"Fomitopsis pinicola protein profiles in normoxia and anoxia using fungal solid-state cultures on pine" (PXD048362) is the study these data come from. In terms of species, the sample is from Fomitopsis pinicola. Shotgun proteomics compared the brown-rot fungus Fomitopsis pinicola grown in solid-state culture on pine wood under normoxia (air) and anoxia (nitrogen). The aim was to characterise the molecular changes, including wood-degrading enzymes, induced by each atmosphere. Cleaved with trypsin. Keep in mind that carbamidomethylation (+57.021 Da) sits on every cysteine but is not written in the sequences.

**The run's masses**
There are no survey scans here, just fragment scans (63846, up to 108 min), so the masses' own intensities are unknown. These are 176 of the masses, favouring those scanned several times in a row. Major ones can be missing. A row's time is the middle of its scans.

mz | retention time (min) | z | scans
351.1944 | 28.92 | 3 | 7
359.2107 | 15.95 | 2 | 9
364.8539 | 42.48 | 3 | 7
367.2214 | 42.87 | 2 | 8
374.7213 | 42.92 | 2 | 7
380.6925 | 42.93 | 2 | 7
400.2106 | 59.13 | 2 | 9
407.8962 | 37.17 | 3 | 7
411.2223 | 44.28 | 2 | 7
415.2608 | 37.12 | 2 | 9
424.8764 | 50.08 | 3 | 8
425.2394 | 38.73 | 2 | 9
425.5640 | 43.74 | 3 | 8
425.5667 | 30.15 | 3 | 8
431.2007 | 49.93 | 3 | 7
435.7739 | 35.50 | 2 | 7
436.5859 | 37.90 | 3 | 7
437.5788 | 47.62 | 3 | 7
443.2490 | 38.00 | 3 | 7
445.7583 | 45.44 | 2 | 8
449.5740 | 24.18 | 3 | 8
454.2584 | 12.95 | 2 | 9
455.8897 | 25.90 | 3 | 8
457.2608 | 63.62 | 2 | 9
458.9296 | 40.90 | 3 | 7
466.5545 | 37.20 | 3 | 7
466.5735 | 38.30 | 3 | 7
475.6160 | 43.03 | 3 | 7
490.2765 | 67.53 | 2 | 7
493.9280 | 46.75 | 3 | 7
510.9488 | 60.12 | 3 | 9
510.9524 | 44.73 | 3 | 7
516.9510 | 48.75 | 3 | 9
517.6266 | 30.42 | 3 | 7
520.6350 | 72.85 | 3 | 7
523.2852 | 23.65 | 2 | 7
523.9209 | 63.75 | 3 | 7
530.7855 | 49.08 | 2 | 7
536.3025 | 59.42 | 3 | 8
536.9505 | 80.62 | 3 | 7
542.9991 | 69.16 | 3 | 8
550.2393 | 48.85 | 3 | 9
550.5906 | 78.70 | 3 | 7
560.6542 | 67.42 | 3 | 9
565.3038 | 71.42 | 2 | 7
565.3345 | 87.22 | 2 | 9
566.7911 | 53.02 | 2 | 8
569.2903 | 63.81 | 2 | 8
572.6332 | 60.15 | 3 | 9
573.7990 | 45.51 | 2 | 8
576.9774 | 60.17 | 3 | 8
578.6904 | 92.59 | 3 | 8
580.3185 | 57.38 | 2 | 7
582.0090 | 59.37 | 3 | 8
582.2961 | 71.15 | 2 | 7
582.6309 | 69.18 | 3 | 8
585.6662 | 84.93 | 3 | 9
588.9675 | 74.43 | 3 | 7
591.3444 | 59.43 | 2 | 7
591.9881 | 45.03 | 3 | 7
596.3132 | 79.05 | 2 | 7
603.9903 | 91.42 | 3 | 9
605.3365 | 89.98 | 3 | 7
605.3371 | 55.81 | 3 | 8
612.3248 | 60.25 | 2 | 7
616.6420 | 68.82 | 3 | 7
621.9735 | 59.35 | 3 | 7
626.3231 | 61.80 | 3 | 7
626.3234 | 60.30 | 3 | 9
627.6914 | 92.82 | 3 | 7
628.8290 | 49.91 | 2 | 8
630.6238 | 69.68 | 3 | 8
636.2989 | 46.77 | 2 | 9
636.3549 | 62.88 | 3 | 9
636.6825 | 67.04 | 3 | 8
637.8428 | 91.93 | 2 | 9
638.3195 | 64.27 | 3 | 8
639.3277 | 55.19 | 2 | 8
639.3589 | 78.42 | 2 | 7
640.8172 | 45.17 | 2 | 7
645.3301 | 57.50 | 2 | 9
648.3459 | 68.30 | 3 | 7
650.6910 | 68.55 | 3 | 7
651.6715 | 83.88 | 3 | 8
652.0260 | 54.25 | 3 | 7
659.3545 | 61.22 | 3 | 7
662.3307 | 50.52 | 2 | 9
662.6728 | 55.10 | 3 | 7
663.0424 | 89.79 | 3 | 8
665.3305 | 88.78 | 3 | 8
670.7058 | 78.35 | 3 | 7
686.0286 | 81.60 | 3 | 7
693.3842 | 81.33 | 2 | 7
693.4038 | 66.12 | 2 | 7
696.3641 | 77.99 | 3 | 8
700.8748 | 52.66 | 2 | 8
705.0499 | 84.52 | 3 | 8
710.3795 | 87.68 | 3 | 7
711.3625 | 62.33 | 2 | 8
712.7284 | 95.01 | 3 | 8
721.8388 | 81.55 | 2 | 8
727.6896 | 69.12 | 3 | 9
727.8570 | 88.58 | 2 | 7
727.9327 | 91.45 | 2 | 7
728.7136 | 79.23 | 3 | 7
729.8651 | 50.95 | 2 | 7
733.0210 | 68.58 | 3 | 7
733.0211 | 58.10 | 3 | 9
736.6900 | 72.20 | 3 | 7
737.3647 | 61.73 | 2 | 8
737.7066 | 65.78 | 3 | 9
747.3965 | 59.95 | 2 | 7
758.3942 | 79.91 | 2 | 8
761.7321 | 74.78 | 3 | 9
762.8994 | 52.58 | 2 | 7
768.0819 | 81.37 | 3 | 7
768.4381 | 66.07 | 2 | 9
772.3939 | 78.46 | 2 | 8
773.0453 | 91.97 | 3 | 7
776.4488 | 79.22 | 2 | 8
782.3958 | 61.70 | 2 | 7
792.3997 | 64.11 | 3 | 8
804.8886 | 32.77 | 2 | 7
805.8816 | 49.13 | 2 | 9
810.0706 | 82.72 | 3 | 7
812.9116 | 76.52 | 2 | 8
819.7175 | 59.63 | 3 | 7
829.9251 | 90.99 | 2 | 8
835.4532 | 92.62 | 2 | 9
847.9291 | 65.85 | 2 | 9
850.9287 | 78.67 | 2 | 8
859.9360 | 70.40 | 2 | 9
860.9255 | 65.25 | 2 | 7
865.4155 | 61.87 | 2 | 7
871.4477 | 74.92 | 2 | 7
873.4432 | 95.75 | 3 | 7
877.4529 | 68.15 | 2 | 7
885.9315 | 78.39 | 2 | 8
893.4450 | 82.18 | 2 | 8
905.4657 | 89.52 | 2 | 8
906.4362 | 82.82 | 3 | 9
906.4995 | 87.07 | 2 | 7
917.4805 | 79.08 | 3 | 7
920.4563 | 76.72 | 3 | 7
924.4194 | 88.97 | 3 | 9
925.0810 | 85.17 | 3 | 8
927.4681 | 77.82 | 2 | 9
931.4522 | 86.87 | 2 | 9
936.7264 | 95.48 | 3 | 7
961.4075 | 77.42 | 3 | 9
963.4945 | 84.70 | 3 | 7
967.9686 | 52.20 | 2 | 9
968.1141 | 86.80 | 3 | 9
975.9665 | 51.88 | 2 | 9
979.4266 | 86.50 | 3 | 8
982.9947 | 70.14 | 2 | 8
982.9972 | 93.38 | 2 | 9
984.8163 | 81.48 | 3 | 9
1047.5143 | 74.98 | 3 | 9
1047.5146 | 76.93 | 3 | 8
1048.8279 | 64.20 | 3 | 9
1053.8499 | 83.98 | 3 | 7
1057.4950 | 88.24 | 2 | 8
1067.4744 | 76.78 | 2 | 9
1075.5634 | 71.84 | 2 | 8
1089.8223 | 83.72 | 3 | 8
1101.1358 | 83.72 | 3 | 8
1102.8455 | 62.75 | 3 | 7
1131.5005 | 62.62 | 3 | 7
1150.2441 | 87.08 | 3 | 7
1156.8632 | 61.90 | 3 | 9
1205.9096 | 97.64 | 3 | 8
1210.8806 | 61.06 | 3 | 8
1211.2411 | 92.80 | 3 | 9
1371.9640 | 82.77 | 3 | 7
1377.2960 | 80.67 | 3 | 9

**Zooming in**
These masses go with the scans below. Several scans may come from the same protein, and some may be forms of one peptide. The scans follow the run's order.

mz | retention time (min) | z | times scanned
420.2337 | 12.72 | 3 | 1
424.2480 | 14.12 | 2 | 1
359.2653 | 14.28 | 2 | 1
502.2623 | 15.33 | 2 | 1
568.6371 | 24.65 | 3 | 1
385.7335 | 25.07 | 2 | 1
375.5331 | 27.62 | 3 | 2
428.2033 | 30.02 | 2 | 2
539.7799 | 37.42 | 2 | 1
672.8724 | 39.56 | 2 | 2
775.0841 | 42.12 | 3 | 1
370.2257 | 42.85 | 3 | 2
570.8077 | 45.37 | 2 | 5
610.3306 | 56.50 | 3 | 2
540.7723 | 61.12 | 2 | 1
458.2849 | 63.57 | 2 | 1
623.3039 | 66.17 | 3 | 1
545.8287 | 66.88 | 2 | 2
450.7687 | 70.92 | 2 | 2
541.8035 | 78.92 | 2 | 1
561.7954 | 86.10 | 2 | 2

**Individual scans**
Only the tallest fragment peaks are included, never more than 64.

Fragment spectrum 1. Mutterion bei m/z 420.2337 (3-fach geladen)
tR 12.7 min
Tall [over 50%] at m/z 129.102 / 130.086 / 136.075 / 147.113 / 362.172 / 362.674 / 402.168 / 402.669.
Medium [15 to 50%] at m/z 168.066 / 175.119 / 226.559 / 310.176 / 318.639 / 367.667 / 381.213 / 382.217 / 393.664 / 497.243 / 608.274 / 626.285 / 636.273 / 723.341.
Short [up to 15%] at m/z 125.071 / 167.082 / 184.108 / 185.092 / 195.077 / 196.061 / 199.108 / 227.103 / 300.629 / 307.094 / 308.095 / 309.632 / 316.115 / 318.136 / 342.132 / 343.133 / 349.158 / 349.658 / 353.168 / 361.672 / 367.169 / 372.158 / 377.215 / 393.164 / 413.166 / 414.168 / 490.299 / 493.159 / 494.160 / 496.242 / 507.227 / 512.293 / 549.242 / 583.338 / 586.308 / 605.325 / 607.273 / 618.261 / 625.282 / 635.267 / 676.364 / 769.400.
Peptide candidates:
1) VRQQAADLTTR (0.90)
Assigned peaks:
y1+ 175.12
b3-NH3++ 184.11
y3+ 377.22
y4+ 490.30
b4+ 512.29
b5+ 583.34
y5+ 605.33
y6+ 676.36
b7+ 769.40

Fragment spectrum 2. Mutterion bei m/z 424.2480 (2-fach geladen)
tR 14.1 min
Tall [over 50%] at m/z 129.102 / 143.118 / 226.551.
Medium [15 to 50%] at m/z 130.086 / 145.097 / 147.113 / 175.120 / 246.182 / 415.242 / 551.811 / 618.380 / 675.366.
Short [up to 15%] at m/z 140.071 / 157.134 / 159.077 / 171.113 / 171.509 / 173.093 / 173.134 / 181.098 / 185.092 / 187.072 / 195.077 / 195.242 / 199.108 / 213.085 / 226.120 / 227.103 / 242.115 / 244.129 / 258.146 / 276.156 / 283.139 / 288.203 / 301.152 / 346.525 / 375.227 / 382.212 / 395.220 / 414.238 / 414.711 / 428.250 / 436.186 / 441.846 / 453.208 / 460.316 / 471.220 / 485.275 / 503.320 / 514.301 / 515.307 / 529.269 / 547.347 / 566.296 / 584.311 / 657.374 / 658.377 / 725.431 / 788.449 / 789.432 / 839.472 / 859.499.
Peptide candidates:
1) QTASTIVK (0.98)
Assigned peaks:
y1-H2O+ 129.10
y1-NH3+ 130.09
y1+ 147.11
b2-NH3+ 213.09
y2+ 246.18
b3-H2O+ 283.14
b3+ 301.15
precursor-H2O++ 415.24
y4+ 460.32
b5-H2O+ 471.22
y5+ 547.35
b6-H2O+ 584.31
y6+ 618.38
Probably mixed in: AVKDALGDKVEK [z=3] - b2+ 171.11, y2+ 276.16, y3+ 375.23, b4+ 414.24, b5+ 485.28, y4+ 503.32, y6+ 675.37, y7+ 788.45

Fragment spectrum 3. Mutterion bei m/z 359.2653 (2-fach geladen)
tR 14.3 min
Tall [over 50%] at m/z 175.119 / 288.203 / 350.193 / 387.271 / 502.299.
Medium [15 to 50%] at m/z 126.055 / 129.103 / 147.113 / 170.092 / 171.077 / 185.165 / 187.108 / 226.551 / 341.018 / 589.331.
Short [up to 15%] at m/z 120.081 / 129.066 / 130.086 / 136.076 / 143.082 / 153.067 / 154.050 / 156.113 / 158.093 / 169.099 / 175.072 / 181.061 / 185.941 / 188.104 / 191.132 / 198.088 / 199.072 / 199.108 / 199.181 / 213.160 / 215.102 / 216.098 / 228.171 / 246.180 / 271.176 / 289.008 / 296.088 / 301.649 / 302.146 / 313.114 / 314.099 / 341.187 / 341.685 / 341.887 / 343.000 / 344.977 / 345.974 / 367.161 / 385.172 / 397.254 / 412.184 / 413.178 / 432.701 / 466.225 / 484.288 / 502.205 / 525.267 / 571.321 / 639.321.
Peptide candidates: not identified

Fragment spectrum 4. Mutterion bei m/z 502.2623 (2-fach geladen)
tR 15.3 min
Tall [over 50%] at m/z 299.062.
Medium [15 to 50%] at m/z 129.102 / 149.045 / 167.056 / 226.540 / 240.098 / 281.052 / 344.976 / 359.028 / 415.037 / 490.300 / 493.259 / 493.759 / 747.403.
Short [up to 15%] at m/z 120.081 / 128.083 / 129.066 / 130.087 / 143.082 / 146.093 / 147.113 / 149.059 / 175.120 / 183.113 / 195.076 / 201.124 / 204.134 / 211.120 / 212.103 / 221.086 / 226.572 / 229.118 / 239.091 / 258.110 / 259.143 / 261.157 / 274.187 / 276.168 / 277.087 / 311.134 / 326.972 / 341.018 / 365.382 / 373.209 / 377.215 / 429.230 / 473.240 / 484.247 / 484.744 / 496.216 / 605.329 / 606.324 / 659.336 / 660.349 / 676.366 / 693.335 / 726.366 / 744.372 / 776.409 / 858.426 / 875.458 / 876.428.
Against scan 1, the neutral mass is about 255.17 Da lighter. Shared peaks include scan 1's y1+, y3+, y4+, y5+ and y6+.
Peptide candidates:
1) QQAADLTTR (0.99)
Assigned peaks:
y1+ 175.12
b2-NH3+ 240.10
AAD internal 258.11
y2-NH3+ 259.14
y2+ 276.17
b3-NH3+ 311.13
y3+ 377.22
y8-H2O++ 429.23
y4+ 490.30
precursor-H2O++ 493.26
precursor-H2O++ isotope 493.76
b5-H2O+ 496.22
y5+ 605.33
y6-NH3+ 659.34
y6+ 676.37
y7+ 747.40
y8+ 875.46

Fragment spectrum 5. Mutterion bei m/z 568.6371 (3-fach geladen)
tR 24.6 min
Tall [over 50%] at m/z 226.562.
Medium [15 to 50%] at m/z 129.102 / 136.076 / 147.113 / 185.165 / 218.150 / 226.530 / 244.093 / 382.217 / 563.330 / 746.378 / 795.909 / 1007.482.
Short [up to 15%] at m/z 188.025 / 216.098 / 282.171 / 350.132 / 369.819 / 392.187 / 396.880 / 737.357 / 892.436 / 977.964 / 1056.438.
Peptide candidates:
1) IVNELKDEAEPYRK (0.90)
Assigned peaks:
y1-H2O+ 129.10
Y immonium 136.08
y1+ 147.11
a2+ 185.17
NE-CO internal 216.10
NE internal 244.09
y4++ 282.17
y4+ 563.33
y12++ 746.38
y13++ 795.91
y8+ 1007.48

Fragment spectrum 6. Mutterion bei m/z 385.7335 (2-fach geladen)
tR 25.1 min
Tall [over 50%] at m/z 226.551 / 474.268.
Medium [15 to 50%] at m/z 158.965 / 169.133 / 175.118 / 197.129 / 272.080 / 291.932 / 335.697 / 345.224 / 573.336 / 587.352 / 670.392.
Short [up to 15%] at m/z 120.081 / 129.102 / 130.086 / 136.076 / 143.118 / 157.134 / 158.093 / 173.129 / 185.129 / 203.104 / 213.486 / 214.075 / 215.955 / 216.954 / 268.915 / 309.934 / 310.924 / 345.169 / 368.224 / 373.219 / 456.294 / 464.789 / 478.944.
Peptide candidates:
1) VPVEIGR with an M+1 precursor (0.99)
Assigned peaks:
y1-NH3+ 158.09
a2+ 169.13
y1+ 175.12
b2+ 197.13
y6++ 335.70
y3+ 345.22
y4+ 474.27
y5+ 573.34
y6+ 670.39

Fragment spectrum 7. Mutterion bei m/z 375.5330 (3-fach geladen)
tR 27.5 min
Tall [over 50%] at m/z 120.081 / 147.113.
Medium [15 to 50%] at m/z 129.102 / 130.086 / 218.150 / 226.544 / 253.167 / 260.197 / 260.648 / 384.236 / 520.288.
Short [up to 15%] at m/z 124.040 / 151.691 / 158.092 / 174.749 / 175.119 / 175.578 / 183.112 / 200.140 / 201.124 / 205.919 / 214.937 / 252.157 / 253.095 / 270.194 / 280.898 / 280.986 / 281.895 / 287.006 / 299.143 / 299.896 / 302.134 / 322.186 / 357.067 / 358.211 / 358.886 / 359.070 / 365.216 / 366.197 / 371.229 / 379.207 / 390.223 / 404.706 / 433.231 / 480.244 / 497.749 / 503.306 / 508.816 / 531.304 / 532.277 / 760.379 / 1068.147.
Peptide candidates:
1) IRNFNDFAK (0.99)
Assigned peaks:
F immonium 120.08
y1-H2O+ 129.10
y1-NH3+ 130.09
y1+ 147.11
y3++ 183.11
y2-H2O+ 200.14
y2-NH3+ 201.12
y2+ 218.15
b2-NH3+ 253.17
b2+ 270.19
y3+ 365.22
b3+ 384.24
y4+ 480.24
y8-NH3++ 497.75
a4+ 503.31
b4+ 531.30
b6+ 760.38

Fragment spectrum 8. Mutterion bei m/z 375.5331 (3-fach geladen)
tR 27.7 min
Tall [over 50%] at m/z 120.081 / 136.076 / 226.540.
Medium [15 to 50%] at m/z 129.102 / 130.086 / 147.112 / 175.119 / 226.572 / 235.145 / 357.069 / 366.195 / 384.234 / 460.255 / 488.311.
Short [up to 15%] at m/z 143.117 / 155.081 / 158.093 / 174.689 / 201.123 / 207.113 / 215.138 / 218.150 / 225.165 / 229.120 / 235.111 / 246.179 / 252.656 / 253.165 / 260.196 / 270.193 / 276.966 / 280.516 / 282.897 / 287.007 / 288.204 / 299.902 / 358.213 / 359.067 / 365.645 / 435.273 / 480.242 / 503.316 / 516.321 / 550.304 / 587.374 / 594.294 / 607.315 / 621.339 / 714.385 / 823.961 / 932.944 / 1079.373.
Same precursor as scan 7 and at about the same time. Recurring here: that scan's b2+, b3+, y1+, y2+ and y4+.
Peptide candidates:
1) IRNFNDFAK (0.99)
Assigned peaks:
F immonium 120.08
y1-H2O+ 129.10
y1-NH3+ 130.09
y1+ 147.11
y2-NH3+ 201.12
y2+ 218.15
b2-NH3+ 253.17
b2+ 270.19
b3+ 384.23
y4+ 480.24
y5+ 594.29

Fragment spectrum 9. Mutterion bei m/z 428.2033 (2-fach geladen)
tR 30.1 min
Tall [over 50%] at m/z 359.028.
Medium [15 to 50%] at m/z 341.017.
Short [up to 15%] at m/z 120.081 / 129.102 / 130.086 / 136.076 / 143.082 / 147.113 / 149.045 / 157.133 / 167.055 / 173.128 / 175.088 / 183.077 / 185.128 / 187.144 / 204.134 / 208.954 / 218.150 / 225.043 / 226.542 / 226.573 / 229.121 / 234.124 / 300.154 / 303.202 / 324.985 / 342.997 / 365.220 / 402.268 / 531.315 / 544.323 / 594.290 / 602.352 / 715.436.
Relative to scan 7, the neutral mass is about 269.19 Da lighter. The peaks in common include scan 7's y1+, y2+ and y3+.
Peptide candidates:
1) NFNDFAK (0.90)
Assigned peaks:
F immonium 120.08
y1-H2O+ 129.10
y1-NH3+ 130.09
y1+ 147.11
y2+ 218.15
a2+ 234.12
y3+ 365.22
y5+ 594.29

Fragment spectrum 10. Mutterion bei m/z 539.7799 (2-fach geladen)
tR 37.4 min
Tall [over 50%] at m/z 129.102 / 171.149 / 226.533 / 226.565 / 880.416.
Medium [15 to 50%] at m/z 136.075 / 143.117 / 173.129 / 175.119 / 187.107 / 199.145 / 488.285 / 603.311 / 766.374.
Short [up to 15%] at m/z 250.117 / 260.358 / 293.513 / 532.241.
Peptide candidates:
1) VVNYDELAR (0.99)
Assigned peaks:
Y immonium 136.08
a2+ 171.15
y1+ 175.12
b2+ 199.15
y4+ 488.29
y5+ 603.31
y6+ 766.37
y7+ 880.42

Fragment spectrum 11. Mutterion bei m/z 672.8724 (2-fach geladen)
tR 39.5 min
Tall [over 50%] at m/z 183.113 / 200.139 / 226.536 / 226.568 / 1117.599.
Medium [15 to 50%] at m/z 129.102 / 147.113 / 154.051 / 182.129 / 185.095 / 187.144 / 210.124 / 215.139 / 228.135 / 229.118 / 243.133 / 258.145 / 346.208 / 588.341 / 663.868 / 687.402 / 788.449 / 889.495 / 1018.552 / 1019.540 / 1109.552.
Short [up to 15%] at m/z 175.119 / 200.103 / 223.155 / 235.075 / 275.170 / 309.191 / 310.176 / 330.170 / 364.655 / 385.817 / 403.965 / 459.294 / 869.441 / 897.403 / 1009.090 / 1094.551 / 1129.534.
Peptide candidates:
1) QVVETTVELAQK (0.99)
Assigned peaks:
y1-H2O+ 129.10
y1+ 147.11
AQ internal 200.10
a2+ 200.14
b2-H2O+ 210.12
EL-CO internal 215.14
b2+ 228.14
VE internal 229.12
EL internal 243.13
y2-NH3+ 258.15
y2+ 275.17
b3-H2O+ 309.19
b3-NH3+ 310.18
y3+ 346.21
y4+ 459.29
y5+ 588.34
precursor-H2O++ 663.87
y6+ 687.40
y7+ 788.45
b8-NH3+ 869.44
y8+ 889.50
y9+ 1018.55
y10+ 1117.60

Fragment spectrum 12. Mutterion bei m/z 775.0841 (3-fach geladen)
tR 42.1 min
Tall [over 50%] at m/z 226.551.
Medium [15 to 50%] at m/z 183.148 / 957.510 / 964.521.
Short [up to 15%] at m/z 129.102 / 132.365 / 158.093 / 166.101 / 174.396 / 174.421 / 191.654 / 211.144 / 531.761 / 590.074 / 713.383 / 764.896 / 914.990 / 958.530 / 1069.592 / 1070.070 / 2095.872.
Peptide candidates:
1) NAPIVSNVTSSPAKPVLSNASNR (0.60)
Assigned peaks:
a2+ 158.09
y15++ 764.90
y18++ 914.99
y9+ 957.51
y19++ 964.52
y21++ 1069.59

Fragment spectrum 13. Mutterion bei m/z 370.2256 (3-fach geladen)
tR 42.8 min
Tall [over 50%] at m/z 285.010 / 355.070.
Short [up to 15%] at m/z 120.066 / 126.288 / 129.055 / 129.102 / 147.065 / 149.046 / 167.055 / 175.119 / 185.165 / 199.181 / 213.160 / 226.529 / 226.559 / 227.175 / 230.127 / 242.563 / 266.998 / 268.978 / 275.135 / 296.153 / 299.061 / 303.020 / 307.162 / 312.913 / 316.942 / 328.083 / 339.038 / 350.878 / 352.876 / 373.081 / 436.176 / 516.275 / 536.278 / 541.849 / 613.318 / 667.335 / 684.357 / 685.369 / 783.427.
Peptide candidates:
1) VLLVAPGHFR (0.90)
Assigned peaks:
y1+ 175.12
a2+ 185.17
b2+ 213.16
y3++ 230.13
y5++ 307.16
y5+ 613.32
y6-NH3+ 667.34
y6+ 684.36
y7+ 783.43

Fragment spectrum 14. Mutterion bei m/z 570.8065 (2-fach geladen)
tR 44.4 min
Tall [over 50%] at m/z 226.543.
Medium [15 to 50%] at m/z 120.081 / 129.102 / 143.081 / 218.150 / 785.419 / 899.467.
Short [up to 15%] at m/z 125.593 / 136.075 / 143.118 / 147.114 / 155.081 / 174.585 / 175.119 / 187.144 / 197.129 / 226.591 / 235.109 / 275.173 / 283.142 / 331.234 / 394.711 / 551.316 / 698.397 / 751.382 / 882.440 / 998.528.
Peptide candidates:
1) AAVNSFGYIAK (0.99)
Assigned peaks:
F immonium 120.08
y1-H2O+ 129.10
Y immonium 136.08
b2+ 143.08
y1+ 147.11
y2+ 218.15
SF internal 235.11
y3+ 331.23
y5+ 551.32
y7+ 785.42
y8-NH3+ 882.44
y8+ 899.47
y9+ 998.53

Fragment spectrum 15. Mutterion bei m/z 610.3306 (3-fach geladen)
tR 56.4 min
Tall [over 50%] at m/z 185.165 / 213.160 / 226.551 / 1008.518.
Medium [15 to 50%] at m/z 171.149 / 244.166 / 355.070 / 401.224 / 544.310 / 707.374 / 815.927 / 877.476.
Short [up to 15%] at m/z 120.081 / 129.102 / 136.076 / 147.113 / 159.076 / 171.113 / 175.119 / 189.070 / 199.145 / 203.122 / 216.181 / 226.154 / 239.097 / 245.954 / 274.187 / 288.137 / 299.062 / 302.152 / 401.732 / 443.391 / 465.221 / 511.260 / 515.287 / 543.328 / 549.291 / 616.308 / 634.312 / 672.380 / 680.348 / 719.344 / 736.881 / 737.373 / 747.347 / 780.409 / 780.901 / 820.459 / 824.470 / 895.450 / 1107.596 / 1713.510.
Peptide candidates:
1) VVASLGASDIDERLEVR (0.99)
Assigned peaks:
a2+ 171.15
y1+ 175.12
b2+ 199.15
y2+ 274.19
y8++ 515.29
y10++ 616.31
y12++ 680.35
y13++ 736.88
y14++ 780.41
y15++ 815.93
Probably mixed in: IVMGLYGGSVPK [z=2] - y1+ 147.11, b2+ 213.16, y2+ 244.17, b4+ 401.22, y6+ 544.31, y7+ 707.37, y8+ 820.46, y9+ 877.48, y10+ 1008.52

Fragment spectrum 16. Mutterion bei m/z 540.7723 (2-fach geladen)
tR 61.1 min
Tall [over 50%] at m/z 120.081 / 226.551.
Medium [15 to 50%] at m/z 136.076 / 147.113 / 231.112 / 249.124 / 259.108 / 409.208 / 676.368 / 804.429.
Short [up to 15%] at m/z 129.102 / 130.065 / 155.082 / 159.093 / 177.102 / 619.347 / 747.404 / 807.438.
Peptide candidates:
1) EFGAGPLFDK (0.99)
Assigned peaks:
F immonium 120.08
y1-H2O+ 129.10
y1+ 147.11
GP internal 155.08
a2+ 249.12
b2-H2O+ 259.11
y3+ 409.21
y5+ 619.35
y6+ 676.37
y7+ 747.40
y8+ 804.43

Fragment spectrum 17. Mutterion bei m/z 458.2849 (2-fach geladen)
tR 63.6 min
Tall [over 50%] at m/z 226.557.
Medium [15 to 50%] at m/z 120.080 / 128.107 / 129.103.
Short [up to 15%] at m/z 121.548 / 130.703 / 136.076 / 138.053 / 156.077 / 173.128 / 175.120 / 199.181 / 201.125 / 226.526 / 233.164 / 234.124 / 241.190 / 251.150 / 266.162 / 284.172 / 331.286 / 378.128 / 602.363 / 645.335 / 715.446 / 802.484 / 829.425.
Peptide candidates:
1) LSLSLNLR (0.75)
2) TVLSVAVAR (0.10)
The evidence is split between these peptides.
Assigned peaks for the leading candidate:
a2+ 173.13
y1+ 175.12
b2+ 201.13
y5+ 602.36
y6+ 715.45
y7+ 802.48

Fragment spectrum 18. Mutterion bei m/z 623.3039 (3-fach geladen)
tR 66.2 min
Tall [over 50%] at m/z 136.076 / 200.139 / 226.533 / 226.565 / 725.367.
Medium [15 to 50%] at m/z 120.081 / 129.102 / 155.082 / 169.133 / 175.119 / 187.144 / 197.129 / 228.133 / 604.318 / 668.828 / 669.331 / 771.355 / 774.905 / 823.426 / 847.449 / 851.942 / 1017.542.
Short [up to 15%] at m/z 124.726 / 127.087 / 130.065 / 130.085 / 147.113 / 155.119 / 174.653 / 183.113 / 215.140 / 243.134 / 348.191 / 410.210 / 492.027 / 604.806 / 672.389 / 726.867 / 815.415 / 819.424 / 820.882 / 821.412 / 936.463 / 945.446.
Peptide candidates:
1) NLVDCIAHGLQDEQQK (0.90)
Assigned peaks:
y1-H2O+ 129.10
y1-NH3+ 130.09
y1+ 147.11
a2+ 200.14
b2+ 228.13
b12++ 668.83
b12++ isotope 669.33
y13++ 771.36
y14++ 820.88
y8+ 945.45

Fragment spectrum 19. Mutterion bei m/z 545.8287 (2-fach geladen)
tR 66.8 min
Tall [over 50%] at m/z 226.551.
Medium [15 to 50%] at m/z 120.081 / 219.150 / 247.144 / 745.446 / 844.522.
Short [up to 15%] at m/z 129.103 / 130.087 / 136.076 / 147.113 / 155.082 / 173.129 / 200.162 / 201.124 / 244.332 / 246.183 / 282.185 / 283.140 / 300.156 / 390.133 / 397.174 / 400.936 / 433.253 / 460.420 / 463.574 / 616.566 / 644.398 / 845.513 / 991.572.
Peptide candidates:
1) VFVTVLGEVK (0.99)
Assigned peaks:
F immonium 120.08
y1-H2O+ 129.10
y1-NH3+ 130.09
y1+ 147.11
VT-CO internal 173.13
VT internal 201.12
a2+ 219.15
y2+ 246.18
b2+ 247.14
LGE internal 300.16
y6+ 644.40
y7+ 745.45
y8+ 844.52

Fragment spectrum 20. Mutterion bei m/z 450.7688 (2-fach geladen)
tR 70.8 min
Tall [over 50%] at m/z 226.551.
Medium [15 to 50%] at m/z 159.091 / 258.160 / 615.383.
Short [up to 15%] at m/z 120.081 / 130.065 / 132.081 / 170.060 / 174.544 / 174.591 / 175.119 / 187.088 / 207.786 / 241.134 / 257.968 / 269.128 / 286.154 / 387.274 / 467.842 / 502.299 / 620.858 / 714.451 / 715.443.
Peptide candidates:
1) WVIDVIR (0.99)
Assigned peaks:
W immonium 159.09
y1+ 175.12
a2+ 258.16
b2+ 286.15
y3+ 387.27
y4+ 502.30
y5+ 615.38
y6+ 714.45

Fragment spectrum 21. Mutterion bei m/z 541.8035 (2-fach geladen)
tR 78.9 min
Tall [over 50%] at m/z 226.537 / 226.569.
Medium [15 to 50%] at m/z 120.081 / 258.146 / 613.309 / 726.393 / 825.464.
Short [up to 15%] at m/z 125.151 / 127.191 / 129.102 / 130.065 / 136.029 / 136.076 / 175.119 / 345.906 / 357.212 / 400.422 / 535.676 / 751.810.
Peptide candidates:
1) SGLVIFFGSR (0.90)
Assigned peaks:
F immonium 120.08
y1+ 175.12
b3+ 258.15
b4+ 357.21
y5+ 613.31
y6+ 726.39
y7+ 825.46

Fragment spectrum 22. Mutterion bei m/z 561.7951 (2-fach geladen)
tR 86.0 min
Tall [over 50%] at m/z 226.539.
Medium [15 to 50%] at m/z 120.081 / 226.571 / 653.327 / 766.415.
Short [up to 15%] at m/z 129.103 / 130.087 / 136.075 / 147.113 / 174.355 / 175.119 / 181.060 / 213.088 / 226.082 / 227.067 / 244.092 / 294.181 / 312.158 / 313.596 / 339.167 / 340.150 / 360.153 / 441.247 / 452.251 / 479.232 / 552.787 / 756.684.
Peptide candidates:
1) QDILPDFFK (0.99)
Assigned peaks:
F immonium 120.08
y1-H2O+ 129.10
y1-NH3+ 130.09
y1+ 147.11
PD internal 213.09
b2-H2O+ 226.08
b2-NH3+ 227.07
b2+ 244.09
y2+ 294.18
b3-H2O+ 339.17
b3-NH3+ 340.15
PDF internal 360.15
y3+ 441.25
b4-H2O+ 452.25
precursor-H2O++ 552.79
y5+ 653.33
y6+ 766.42

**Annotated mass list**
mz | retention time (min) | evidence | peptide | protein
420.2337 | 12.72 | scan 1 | VRQQAADLTTR | Uncharacterized protein (S8E6J6)
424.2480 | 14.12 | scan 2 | QTASTIVK | Uncharacterized protein (S8E6J6)
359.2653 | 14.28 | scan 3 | unknown | -
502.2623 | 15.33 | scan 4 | QQAADLTTR | Uncharacterized protein (S8E6J6)
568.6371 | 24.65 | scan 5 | IVNELKDEAEPYRK | Uncharacterized protein (S8E6J6)
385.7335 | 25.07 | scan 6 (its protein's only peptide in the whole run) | VPVEIGR with an M+1 precursor | ubiquitinyl hydrolase 1 (S8E7A4) (rests on one peptide)
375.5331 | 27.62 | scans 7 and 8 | IRNFNDFAK | Acid phosphatase (S8DQ23)
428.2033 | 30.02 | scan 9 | NFNDFAK | Acid phosphatase (S8DQ23)
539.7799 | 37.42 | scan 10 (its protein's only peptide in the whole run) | VVNYDELAR | Glycosyltransferase family 32 protein (S8DRG0) (rests on one peptide)
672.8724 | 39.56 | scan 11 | QVVETTVELAQK | Uncharacterized protein (S8E6J6)
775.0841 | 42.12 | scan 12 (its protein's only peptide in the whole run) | NAPIVSNVTSSPAKPVLSNASNR (uncertain) | ubiquitinyl hydrolase 1 (S8E7A4), if the peptide is right (rests on one peptide)
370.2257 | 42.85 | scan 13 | VLLVAPGHFR | NAD-binding protein (S8DZ81)
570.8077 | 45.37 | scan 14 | AAVNSFGYIAK | Uncharacterized protein (S8E6J6)
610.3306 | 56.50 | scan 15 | VVASLGASDIDERLEVR | Uncharacterized protein (S8E6J6)
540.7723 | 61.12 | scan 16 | EFGAGPLFDK | Uncharacterized protein (S8E6J6)
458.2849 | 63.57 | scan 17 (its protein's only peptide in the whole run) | LSLSLNLR (uncertain) | Uncharacterized protein (S8DY15), if the peptide is right (rests on one peptide)
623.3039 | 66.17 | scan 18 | NLVDCIAHGLQDEQQK | Uncharacterized protein (S8E6J6)
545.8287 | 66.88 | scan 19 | VFVTVLGEVK | Eukaryotic translation initiation factor 3 subunit M (S8E212)
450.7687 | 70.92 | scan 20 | WVIDVIR | Eukaryotic translation initiation factor 3 subunit M (S8E212)
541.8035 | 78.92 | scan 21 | SGLVIFFGSR | NAD-binding protein (S8DZ81)
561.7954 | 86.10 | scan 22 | QDILPDFFK | Uncharacterized protein (S8E6J6)

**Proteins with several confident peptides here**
- Scans 1, 2, 4, 5, 11, 14, 15, 16, 18 and 22: 10 peptides of Uncharacterized protein (FOMPIDRAFT_1121978, S8E6J6, Fomitopsis schrenkii). These scans cover residues 361-370, 521-536, 644-652, 668-679, 689-702, 711-727, 783-793, 912-922 and 1022-1029 of its 1142 residues.
- Scans 7, 8 and 9: 2 peptides of Acid phosphatase (FOMPIDRAFT_1170659, S8DQ23, Fomitopsis schrenkii). These scans cover residues 202-210 of its 478 residues.
- Scans 13 and 21: 2 peptides of NAD-binding protein (FOMPIDRAFT_1037691, S8DZ81, Fomitopsis schrenkii). These scans cover residues 139-148 and 186-195 of its 301 residues.
- Scans 19 and 20: 2 peptides of Eukaryotic translation initiation factor 3 subunit M (FOMPIDRAFT_1037362, S8E212, Fomitopsis schrenkii). These scans cover residues 65-74 and 337-343 of its 429 residues.